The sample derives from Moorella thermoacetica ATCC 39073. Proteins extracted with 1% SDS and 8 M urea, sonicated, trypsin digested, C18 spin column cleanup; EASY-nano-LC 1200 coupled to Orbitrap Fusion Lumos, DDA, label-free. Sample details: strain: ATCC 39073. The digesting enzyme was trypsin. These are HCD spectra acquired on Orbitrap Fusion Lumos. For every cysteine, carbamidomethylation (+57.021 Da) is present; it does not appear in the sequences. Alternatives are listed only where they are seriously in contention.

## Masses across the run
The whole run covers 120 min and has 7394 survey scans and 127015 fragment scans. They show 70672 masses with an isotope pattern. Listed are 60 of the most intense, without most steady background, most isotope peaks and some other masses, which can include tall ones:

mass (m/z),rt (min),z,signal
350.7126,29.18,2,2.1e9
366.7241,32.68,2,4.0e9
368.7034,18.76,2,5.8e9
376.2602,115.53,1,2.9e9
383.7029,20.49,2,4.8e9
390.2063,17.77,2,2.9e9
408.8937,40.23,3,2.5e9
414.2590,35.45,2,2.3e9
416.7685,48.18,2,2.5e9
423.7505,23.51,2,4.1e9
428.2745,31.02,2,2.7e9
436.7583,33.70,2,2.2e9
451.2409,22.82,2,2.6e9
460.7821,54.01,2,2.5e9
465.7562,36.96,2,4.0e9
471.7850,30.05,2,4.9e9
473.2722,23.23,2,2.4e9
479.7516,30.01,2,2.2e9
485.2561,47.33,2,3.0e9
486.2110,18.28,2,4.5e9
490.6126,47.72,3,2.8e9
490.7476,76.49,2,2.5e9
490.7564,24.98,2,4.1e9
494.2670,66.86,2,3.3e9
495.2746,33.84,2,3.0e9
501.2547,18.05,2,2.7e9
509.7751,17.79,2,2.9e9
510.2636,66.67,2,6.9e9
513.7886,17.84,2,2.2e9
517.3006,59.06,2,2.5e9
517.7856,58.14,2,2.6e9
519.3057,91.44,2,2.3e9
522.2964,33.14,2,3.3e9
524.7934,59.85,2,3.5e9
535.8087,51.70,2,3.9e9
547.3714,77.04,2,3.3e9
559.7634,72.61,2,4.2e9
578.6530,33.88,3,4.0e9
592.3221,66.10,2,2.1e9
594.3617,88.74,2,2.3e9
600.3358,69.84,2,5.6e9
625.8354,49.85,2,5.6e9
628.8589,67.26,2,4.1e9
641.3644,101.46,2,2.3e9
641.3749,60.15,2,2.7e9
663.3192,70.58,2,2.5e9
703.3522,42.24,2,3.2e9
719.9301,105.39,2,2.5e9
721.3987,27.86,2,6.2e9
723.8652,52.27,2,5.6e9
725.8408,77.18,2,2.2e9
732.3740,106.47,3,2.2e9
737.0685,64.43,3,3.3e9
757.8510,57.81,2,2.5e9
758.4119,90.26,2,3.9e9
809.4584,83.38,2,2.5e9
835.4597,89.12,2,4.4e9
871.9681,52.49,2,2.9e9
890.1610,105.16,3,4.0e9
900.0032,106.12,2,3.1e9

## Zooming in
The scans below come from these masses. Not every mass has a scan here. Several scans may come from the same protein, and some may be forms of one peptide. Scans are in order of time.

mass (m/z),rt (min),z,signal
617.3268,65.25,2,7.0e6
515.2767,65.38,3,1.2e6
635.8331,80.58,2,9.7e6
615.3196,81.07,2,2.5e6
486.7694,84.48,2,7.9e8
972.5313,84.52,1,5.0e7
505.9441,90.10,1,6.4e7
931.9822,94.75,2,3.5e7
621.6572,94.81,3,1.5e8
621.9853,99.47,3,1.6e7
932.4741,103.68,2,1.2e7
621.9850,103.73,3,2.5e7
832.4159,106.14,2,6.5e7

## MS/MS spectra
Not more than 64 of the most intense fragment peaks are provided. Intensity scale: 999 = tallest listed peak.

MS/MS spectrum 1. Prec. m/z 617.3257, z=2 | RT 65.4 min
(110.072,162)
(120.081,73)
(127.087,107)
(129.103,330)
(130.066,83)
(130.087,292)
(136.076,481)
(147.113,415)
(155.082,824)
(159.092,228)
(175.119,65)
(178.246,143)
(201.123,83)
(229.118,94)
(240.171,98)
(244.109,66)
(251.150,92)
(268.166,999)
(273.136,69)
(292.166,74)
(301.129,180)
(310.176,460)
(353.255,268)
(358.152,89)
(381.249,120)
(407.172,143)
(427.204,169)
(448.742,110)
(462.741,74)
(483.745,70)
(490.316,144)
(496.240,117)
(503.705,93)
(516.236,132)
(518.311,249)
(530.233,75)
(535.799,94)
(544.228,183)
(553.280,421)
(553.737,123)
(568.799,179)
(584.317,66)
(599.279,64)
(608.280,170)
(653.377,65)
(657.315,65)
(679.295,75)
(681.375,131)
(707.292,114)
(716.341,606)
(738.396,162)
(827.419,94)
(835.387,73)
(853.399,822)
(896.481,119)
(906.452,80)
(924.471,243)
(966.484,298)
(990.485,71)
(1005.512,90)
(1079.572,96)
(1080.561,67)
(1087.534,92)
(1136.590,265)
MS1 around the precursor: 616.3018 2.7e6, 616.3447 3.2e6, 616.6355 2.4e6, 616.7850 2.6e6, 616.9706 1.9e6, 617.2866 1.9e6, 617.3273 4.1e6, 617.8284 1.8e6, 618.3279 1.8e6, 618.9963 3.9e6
Top candidate: PGLIHYGWYK
Probability correct: 0.99
Assignments: 147.113: y(1), 310.176: y(2), 553.280: y(4), 716.341: y(5), 853.399: y(6), 427.204: y(6)²⁺, 966.484: y(7), 483.745: y(7)²⁺, 1079.572: y(8), 1136.590: y(9), 568.799: y(9)²⁺, 155.082: b(2), 268.166: b(3), 381.249: b(4), 518.311: b(5), 681.375: b(6), 738.396: b(7), 924.471: b(8), 462.741: b(8)²⁺, 1087.534: b(9), 129.103: y(1)-H2O, 130.087: y(1)-NH3, 292.166: y(2)-H2O, 127.087: a(2), 240.171: a(3), 353.255: a(4), 490.316: a(5), 653.377: a(6), 896.481: a(8), 244.109: internal-GW, 251.150: internal-IH, 273.136: internal-HY-CO, 301.129: internal-HY, 358.152: internal-HYG, 407.172: internal-YGW, 544.228: internal-HYGW, 110.072: imm(H), 136.076: imm(Y), 159.092: imm(W)

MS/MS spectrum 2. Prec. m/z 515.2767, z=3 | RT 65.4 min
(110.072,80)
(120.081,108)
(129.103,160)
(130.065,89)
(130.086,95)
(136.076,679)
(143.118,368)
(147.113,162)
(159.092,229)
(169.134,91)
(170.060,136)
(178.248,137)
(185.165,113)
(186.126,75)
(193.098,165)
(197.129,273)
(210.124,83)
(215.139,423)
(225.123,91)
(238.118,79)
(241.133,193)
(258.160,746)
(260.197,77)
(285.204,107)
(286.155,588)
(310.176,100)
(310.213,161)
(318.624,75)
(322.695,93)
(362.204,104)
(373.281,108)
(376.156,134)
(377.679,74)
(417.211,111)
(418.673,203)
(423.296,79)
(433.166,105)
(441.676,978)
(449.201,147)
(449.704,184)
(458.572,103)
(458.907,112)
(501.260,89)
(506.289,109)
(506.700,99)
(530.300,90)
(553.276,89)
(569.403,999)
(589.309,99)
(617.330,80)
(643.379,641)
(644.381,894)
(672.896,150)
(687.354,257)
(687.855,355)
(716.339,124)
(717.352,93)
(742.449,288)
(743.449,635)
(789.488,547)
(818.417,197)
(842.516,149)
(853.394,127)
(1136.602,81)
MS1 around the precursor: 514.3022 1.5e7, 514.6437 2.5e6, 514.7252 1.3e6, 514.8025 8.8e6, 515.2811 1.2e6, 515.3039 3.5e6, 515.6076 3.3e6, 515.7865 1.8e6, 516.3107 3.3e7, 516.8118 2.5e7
Relative to scan 1, the neutral mass is about 310.17 Da heavier. Recurring here: that scan's y(1), y(2), y(4), y(5) and y(6).
Top candidate: AVGT(-h2o)PGLIHYGWYK
Probability correct: 0.70
Assignments: 147.113: y(1), 310.176: y(2), 553.276: y(4), 716.339: y(5), 853.394: y(6), 617.330: y(10)²⁺, 687.354: y(12)²⁺, 458.572: y(12)³⁺, 129.103: y(1)-H2O, 130.086: y(1)-NH3, 210.124: b(3)-H2O, 143.118: a(2), 110.072: imm(H), 136.076: imm(Y), 159.092: imm(W), 458.907: y(12)³⁺ iso1, 687.855: y(12)²⁺ iso1

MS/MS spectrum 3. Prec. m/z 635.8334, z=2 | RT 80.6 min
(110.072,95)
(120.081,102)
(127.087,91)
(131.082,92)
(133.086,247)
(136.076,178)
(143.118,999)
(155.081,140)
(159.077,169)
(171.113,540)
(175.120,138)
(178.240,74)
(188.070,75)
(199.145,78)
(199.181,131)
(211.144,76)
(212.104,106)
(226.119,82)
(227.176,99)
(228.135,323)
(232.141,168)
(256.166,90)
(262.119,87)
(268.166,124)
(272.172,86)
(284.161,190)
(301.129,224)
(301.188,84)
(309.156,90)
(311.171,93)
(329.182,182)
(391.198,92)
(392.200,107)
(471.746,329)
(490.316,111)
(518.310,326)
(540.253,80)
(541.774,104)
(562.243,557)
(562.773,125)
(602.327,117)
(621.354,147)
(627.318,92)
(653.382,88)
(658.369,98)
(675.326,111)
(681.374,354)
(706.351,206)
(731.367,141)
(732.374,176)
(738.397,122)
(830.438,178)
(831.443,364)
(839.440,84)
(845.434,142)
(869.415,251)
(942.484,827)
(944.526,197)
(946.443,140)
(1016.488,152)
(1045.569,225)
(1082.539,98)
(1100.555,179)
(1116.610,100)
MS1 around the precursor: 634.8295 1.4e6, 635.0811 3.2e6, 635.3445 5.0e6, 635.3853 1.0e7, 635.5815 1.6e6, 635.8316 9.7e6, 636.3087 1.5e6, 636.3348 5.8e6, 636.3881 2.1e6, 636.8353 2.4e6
Top candidate: AVGTPGLIHYGW
Probability correct: 0.99
Assignments: 262.119: y(2), 562.243: y(4), 675.326: y(5), 845.434: y(7), 942.484: y(8), 471.746: y(8)²⁺, 1100.555: y(10), 171.113: b(2), 228.135: b(3), 329.182: b(4), 1082.539: y(10)-H2O, 541.774: y(10)-H2O²⁺, 311.171: b(4)-H2O, 143.118: a(2), 301.188: a(4), 627.318: precursor-NH3²⁺, 127.087: internal-PG-CO, 131.082: internal-GT-CO, 155.081: internal-PG, 159.077: internal-GT, 199.181: internal-LI-CO, 227.176: internal-LI, 268.166: internal-PGL, 301.129: internal-HY, 518.310: internal-PGLIH, 681.374: internal-PGLIHY, 110.072: imm(H), 136.076: imm(Y)

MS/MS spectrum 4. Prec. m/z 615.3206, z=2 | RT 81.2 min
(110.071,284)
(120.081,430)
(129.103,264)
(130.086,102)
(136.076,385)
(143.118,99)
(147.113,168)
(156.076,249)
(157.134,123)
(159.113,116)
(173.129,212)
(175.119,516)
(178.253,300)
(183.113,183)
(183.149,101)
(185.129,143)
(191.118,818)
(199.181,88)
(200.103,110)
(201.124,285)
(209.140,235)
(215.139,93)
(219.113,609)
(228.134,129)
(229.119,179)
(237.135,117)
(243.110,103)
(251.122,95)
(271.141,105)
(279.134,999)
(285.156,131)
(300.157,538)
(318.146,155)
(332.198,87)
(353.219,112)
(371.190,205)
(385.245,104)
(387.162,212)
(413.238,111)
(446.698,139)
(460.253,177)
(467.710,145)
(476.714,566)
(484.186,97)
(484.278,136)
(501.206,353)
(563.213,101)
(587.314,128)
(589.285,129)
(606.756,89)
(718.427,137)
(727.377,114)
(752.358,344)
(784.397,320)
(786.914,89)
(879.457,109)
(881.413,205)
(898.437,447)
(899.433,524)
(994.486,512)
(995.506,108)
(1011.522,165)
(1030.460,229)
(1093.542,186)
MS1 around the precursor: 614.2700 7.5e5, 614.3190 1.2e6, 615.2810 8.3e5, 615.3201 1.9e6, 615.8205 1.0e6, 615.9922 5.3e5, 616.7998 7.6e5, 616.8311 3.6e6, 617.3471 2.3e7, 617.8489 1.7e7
Top candidate: AFLNGLLNSGSH
Probability correct: 0.99
Assignments: 156.076: y(1), 243.110: y(2), 387.162: y(4), 501.206: y(5), 727.377: y(7), 784.397: y(8), 898.437: y(9), 1011.522: y(10), 219.113: b(2), 332.198: b(3), 484.186: y(5)-NH3, 881.413: y(9)-NH3, 994.486: y(10)-NH3, 191.118: a(2), 285.156: internal-LNG, 110.071: imm(H), 120.081: imm(F)

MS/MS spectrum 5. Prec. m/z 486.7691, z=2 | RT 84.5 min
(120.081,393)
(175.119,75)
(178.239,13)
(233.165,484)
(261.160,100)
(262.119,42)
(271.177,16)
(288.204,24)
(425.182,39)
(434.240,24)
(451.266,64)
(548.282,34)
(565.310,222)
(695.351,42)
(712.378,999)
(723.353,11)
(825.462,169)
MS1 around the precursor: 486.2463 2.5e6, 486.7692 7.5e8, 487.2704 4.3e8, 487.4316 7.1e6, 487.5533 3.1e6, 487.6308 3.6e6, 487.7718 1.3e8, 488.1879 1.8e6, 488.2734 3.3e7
Top candidate: FLFNYLR
Probability correct: 0.99
Assignments: 175.119: y(1), 288.204: y(2), 451.266: y(3), 565.310: y(4), 712.378: y(5), 825.462: y(6), 261.160: b(2), 271.177: y(2)-NH3, 434.240: y(3)-NH3, 548.282: y(4)-NH3, 695.351: y(5)-NH3, 233.165: a(2), 262.119: internal-FN, 425.182: internal-FNY, 120.081: imm(F)

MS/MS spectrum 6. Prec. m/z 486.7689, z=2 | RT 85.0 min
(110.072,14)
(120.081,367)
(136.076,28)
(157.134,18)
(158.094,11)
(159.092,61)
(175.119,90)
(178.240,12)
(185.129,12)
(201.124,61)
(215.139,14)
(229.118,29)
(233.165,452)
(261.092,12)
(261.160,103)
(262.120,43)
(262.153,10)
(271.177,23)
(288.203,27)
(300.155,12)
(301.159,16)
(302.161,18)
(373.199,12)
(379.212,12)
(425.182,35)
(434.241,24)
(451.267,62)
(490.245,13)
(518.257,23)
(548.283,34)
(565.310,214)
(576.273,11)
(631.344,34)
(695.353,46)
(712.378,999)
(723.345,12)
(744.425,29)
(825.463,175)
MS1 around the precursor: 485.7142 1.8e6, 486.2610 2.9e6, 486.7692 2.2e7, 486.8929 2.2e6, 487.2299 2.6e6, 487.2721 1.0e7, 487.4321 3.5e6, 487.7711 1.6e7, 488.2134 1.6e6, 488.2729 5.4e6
Same precursor as scan 5 and at about the same time. The peaks in common include that scan's b(2), y(1), y(2), y(3), y(4), y(5) and y(6).
Top candidate: FLFNYLR
Probability correct: 0.99
Assignments: 175.119: y(1), 288.203: y(2), 451.267: y(3), 565.310: y(4), 712.378: y(5), 825.463: y(6), 261.160: b(2), 158.094: y(1)-NH3, 271.177: y(2)-NH3, 434.241: y(3)-NH3, 548.283: y(4)-NH3, 695.353: y(5)-NH3, 233.165: a(2), 262.120: internal-FN, 425.182: internal-FNY, 120.081: imm(F), 136.076: imm(Y)

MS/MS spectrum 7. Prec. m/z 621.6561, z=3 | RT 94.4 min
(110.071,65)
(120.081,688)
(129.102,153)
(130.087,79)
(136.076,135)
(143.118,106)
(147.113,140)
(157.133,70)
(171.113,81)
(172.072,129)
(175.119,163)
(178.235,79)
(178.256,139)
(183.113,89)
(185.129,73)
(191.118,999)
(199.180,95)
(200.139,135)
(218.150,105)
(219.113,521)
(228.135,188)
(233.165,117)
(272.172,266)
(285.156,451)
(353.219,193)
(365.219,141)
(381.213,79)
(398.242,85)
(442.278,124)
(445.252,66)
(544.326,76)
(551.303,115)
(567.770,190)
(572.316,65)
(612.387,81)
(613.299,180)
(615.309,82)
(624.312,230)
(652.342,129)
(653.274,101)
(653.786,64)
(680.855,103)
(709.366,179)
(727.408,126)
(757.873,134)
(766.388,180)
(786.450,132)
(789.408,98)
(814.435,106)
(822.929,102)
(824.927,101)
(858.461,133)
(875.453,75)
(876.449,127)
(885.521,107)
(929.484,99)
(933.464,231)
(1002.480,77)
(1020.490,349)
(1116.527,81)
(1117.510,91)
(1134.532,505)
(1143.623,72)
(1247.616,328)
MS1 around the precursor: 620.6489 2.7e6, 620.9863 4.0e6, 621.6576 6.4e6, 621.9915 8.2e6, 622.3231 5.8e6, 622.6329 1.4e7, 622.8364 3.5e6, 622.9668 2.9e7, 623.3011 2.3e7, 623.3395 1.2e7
Against scan 4, the neutral mass is about 633.32 Da heavier. Shared peaks include that scan's b(2). Shifted by that mass: scan 4's y(1) to 789.408 (y(6) here), y(4) to 1020.490 (y(9) here), y(5) to 1134.532 (y(10) here).
Top candidate: AFLNGLLNSGSHTWFAK
Probability correct: 0.99
Assignments: 147.113: y(1), 218.150: y(2), 365.219: y(3), 183.113: y(3)²⁺, 551.303: y(4), 652.342: y(5), 789.408: y(6), 933.464: y(8), 1020.490: y(9), 1134.532: y(10), 567.770: y(10)²⁺, 1247.616: y(11), 624.312: y(11)²⁺, 680.855: y(12)²⁺, 709.366: y(13)²⁺, 766.388: y(14)²⁺, 822.929: y(15)²⁺, 219.113: b(2), 129.102: y(1)-H2O, 130.087: y(1)-NH3, 200.139: y(2)-H2O, 1002.480: y(9)-H2O, 1116.527: y(10)-H2O, 1117.510: y(10)-NH3, 615.309: y(11)-H2O²⁺, 757.873: y(14)-NH3²⁺, 191.118: a(2), 143.118: internal-GL-CO, 171.113: internal-GL, 172.072: internal-NG, 228.135: internal-LN, 285.156: internal-LNG, 398.242: internal-LNGL, 110.071: imm(H), 120.081: imm(F)

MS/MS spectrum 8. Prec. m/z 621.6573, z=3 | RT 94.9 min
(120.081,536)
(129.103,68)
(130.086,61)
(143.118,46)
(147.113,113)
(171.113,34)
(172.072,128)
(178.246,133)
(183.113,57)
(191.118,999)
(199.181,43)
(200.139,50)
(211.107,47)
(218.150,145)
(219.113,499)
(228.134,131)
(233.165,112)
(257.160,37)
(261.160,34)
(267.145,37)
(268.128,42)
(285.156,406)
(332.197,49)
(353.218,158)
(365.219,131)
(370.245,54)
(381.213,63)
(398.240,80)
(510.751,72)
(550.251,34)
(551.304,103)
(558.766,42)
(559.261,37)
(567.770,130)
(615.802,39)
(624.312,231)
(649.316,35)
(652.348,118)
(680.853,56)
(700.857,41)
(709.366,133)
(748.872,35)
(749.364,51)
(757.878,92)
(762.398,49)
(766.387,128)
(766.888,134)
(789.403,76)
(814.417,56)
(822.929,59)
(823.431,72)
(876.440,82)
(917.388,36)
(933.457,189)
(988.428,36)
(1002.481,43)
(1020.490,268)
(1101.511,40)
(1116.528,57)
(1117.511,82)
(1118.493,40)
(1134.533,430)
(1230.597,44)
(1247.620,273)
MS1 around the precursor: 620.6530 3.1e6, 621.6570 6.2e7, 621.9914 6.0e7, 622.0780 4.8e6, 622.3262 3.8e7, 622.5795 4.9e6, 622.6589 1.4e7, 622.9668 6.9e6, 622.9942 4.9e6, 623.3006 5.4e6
Same precursor as scan 7 and at about the same time. The peaks in common include scan 7's y(10), y(10)²⁺, y(11), y(11)²⁺, y(12)²⁺, y(13)²⁺, y(14)²⁺ and y(15)²⁺.
Top candidate: AFLNGLLNSGSHTWFAK
Probability correct: 0.99
Assignments: 147.113: y(1), 218.150: y(2), 365.219: y(3), 183.113: y(3)²⁺, 652.348: y(5), 789.403: y(6), 876.440: y(7), 933.457: y(8), 1020.490: y(9), 510.751: y(9)²⁺, 1134.533: y(10), 567.770: y(10)²⁺, 1247.620: y(11), 624.312: y(11)²⁺, 680.853: y(12)²⁺, 709.366: y(13)²⁺, 766.387: y(14)²⁺, 822.929: y(15)²⁺, 219.113: b(2), 332.197: b(3), 129.103: y(1)-H2O, 130.086: y(1)-NH3, 200.139: y(2)-H2O, 1002.481: y(9)-H2O, 1116.528: y(10)-H2O, 1117.511: y(10)-NH3, 558.766: y(10)-H2O²⁺, 559.261: y(10)-NH3²⁺, 1230.597: y(11)-NH3, 615.802: y(11)-NH3²⁺, 700.857: y(13)-NH3²⁺, 757.878: y(14)-NH3²⁺, 191.118: a(2), 143.118: internal-GL-CO, 171.113: internal-GL, 172.072: internal-NG, 228.134: internal-LN, 233.165: internal-FL-CO, 261.160: internal-FL, 285.156: internal-LNG, 398.240: internal-LNGL, 120.081: imm(F), 766.888: y(14)²⁺ iso1, 823.431: y(15)²⁺ iso1

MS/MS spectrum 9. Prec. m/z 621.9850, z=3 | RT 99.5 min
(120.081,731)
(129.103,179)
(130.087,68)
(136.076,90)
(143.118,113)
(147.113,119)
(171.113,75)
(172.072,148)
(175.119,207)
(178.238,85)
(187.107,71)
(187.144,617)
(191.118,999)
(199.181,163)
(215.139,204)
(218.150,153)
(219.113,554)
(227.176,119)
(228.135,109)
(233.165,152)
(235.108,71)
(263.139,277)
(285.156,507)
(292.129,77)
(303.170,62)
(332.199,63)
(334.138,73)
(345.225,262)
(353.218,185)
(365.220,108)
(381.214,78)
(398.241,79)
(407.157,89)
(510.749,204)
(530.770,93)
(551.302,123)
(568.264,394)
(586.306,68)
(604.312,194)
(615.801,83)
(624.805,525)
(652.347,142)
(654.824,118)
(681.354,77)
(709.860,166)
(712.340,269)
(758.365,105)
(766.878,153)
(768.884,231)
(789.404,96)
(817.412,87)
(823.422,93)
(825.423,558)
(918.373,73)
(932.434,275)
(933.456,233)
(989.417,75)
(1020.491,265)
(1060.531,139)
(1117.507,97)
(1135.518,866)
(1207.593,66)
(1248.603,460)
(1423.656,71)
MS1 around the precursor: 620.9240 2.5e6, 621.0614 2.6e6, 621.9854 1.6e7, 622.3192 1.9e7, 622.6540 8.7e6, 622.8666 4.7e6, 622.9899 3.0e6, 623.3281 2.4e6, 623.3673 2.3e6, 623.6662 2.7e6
Against scan 8, this peptide measures about 0.98 Da heavier. Recurring here: scan 8's y(1), y(2), y(3), y(5), y(6), y(8), y(9) and y(9)²⁺. Shifted by that mass, divided by the ion's charge: that scan's y(10) to 1135.518, y(10)²⁺ to 568.264, y(11) to 1248.603, y(11)²⁺ to 624.805, y(13)²⁺ to 709.860.
Top candidate: AFLNGLLN(deam)SGSHTWFAK
Probability correct: 0.99
Assignments: 147.113: y(1), 218.150: y(2), 365.220: y(3), 551.302: y(4), 652.347: y(5), 789.404: y(6), 933.456: y(8), 1020.491: y(9), 510.749: y(9)²⁺, 1135.518: y(10), 568.264: y(10)²⁺, 1248.603: y(11), 624.805: y(11)²⁺, 709.860: y(13)²⁺, 766.878: y(14)²⁺, 823.422: y(15)²⁺, 219.113: b(2), 332.199: b(3), 129.103: y(1)-H2O, 130.087: y(1)-NH3, 1117.507: y(10)-H2O, 615.801: y(11)-H2O²⁺, 758.365: y(14)-NH3²⁺, 191.118: a(2), 143.118: internal-GL-CO, 171.113: internal-GL, 172.072: internal-NG, 199.181: internal-LL-CO, 227.176: internal-LL, 228.135: internal-LN, 285.156: internal-LNG, 398.241: internal-LNGL, 120.081: imm(F)

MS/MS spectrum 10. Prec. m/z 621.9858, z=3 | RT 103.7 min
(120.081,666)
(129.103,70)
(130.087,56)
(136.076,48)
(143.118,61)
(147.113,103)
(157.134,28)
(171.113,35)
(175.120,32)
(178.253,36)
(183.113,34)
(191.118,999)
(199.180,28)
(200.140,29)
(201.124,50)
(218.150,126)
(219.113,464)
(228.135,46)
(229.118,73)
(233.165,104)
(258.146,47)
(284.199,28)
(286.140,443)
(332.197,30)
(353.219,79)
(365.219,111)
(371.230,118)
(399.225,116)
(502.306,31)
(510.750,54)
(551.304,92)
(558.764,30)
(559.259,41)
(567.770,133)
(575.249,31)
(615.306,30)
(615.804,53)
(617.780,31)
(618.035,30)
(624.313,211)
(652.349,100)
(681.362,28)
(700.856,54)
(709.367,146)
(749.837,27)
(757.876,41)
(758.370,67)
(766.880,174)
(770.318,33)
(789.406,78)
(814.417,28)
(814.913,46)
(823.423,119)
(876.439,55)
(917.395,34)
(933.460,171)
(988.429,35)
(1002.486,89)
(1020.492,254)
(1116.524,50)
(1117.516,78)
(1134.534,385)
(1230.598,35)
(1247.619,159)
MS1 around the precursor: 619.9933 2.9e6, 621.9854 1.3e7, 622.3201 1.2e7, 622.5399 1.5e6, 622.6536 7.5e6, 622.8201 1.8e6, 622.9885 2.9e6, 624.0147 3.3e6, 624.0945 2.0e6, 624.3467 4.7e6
The same precursor as scan 9, but 4 min later. A modification may sit on another residue here, which would move the fragments between the two sites. Recurring here: scan 9's y(4), y(5), y(6), y(8), y(9), y(9)²⁺, y(14)²⁺ and y(15)²⁺.
Top candidate: AFLN(deam)GLLNSGSHTWFAK
Probability correct: 0.99
Assignments: 147.113: y(1), 218.150: y(2), 365.219: y(3), 183.113: y(3)²⁺, 551.304: y(4), 652.349: y(5), 789.406: y(6), 876.439: y(7), 933.460: y(8), 1020.492: y(9), 510.750: y(9)²⁺, 1134.534: y(10), 567.770: y(10)²⁺, 1247.619: y(11), 624.313: y(11)²⁺, 709.367: y(13)²⁺, 766.880: y(14)²⁺, 823.423: y(15)²⁺, 219.113: b(2), 332.197: b(3), 129.103: y(1)-H2O, 130.087: y(1)-NH3, 200.140: y(2)-H2O, 201.124: y(2)-NH3, 1002.486: y(9)-H2O, 1116.524: y(10)-H2O, 1117.516: y(10)-NH3, 558.764: y(10)-H2O²⁺, 559.259: y(10)-NH3²⁺, 1230.598: y(11)-NH3, 615.306: y(11)-H2O²⁺, 615.804: y(11)-NH3²⁺, 700.856: y(13)-NH3²⁺, 757.876: y(14)-H2O²⁺, 758.370: y(14)-NH3²⁺, 814.417: y(15)-H2O²⁺, 191.118: a(2), 143.118: internal-GL-CO, 171.113: internal-GL, 228.135: internal-LN, 229.118: internal-LN(deam), 284.199: internal-GLL, 286.140: internal-LN(deam)G, 399.225: internal-LN(deam)GL, 120.081: imm(F), 814.913: y(15)-H2O²⁺ iso1

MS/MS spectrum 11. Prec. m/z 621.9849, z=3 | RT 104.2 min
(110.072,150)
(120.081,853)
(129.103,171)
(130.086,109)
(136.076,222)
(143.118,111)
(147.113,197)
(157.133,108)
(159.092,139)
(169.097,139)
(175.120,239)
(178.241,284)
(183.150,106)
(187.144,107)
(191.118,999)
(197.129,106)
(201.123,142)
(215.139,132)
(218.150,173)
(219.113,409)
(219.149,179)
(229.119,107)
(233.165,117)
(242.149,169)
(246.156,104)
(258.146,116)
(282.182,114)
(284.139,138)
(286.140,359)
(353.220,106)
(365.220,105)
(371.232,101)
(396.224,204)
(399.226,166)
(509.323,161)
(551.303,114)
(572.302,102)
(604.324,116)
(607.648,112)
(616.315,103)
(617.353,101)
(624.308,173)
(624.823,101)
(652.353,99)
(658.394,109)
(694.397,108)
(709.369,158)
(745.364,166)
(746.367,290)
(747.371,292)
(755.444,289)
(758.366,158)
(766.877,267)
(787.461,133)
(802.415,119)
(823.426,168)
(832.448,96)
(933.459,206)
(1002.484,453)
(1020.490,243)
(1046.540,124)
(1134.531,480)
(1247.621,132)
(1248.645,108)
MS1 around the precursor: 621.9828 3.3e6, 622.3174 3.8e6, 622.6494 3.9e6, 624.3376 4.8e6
Same precursor as scan 9, but 5 min later. A modification may sit on another residue here, which would move the fragments between the two sites. Shared peaks include that scan's y(2), y(3), y(4), y(5), y(8), y(9), y(14)²⁺ and y(15)²⁺.
Top candidate: AFLN(deam)GLLNSGSHTWFAK
Probability correct: 0.99
Assignments: 147.113: y(1), 218.150: y(2), 365.220: y(3), 551.303: y(4), 652.353: y(5), 933.459: y(8), 1020.490: y(9), 1134.531: y(10), 1247.621: y(11), 624.308: y(11)²⁺, 709.369: y(13)²⁺, 766.877: y(14)²⁺, 823.426: y(15)²⁺, 219.113: b(2), 129.103: y(1)-H2O, 130.086: y(1)-NH3, 201.123: y(2)-NH3, 1002.484: y(9)-H2O, 758.366: y(14)-NH3²⁺, 191.118: a(2), 616.315: precursor-NH3³⁺, 229.119: internal-LN(deam), 286.140: internal-LN(deam)G, 399.226: internal-LN(deam)GL, 110.072: imm(H), 120.081: imm(F), 159.092: imm(W)

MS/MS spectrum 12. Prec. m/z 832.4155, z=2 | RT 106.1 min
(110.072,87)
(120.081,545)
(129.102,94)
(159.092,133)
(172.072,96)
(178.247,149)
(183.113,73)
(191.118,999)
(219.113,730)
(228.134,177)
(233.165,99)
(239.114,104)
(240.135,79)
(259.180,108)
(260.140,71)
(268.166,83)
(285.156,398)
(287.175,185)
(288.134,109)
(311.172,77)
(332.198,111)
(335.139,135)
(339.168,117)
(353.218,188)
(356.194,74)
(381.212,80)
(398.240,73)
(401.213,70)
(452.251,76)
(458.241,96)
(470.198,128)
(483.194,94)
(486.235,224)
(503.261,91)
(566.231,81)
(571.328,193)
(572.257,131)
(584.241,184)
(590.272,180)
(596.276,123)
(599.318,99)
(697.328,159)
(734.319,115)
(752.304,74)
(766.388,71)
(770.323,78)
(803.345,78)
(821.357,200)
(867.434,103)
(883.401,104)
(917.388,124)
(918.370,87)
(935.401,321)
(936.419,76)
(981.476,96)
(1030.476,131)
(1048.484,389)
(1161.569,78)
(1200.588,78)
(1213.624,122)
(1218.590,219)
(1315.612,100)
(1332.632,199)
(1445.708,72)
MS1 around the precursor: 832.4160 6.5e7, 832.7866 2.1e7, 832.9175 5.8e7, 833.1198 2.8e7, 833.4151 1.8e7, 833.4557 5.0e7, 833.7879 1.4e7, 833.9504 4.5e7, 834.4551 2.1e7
Compared with scan 7, the neutral mass is about 199.13 Da lighter. Shared peaks include scan 7's b(2). Shifted by that mass: scan 7's y(6) to 590.272 (y(4) here), y(8) to 734.319 (y(6) here), y(9) to 821.357 (y(7) here), y(10) to 935.401 (y(8) here), y(11) to 1048.484 (y(9) here).
Top candidate: AFLNGLLNSGSHTWF
Probability correct: 0.99
Assignments: 590.272: y(4), 734.319: y(6), 821.357: y(7), 935.401: y(8), 1048.484: y(9), 1161.569: y(10), 1218.590: y(11), 1332.632: y(12), 1445.708: y(13), 219.113: b(2), 332.198: b(3), 503.261: b(5), 572.257: y(4)-H2O, 803.345: y(7)-H2O, 917.388: y(8)-H2O, 918.370: y(8)-NH3, 1030.476: y(9)-H2O, 1200.588: y(11)-H2O, 1315.612: y(12)-NH3, 486.235: b(5)-NH3, 599.318: b(6)-NH3, 191.118: a(2), 172.072: internal-NG, 228.134: internal-LN, 239.114: internal-HT, 260.140: internal-TW-CO, 285.156: internal-LNG, 288.134: internal-TW, 398.240: internal-LNGL, 110.072: imm(H), 120.081: imm(F), 159.092: imm(W)

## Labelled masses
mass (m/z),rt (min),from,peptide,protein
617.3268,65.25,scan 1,PGLIHYGWYK,DoxX (Q2RMH5)
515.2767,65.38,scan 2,AVGT(-h2o)PGLIHYGWYK (uncertain),"DoxX (Q2RMH5), if the peptide is right"
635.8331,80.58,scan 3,AVGTPGLIHYGW,DoxX (Q2RMH5)
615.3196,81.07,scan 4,AFLNGLLNSGSH,DoxX (Q2RMH5)
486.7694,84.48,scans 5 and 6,FLFNYLR,DoxX (Q2RMH5)
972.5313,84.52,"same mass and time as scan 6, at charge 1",FLFNYLR,DoxX (Q2RMH5)
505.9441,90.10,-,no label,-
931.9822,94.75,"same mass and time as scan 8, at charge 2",AFLNGLLNSGSHTWFAK,DoxX (Q2RMH5)
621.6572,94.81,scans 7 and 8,AFLNGLLNSGSHTWFAK,DoxX (Q2RMH5)
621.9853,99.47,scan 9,AFLNGLLN(deam)SGSHTWFAK,DoxX (Q2RMH5)
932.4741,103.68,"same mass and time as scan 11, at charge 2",AFLN(deam)GLLNSGSHTWFAK,DoxX (Q2RMH5)
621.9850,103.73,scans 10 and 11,AFLN(deam)GLLNSGSHTWFAK,DoxX (Q2RMH5)
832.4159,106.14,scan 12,AFLNGLLNSGSHTWF,DoxX (Q2RMH5)

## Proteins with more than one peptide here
- Scans 1, 3, 4, 5, 6, 7, 8, 9, 10, 11 and 12: 6 peptides of DoxX (Moth_0024, Q2RMH5). These scans cover residues 52-82 and 149-155 of its 170 residues. Scan 2 may belong here too.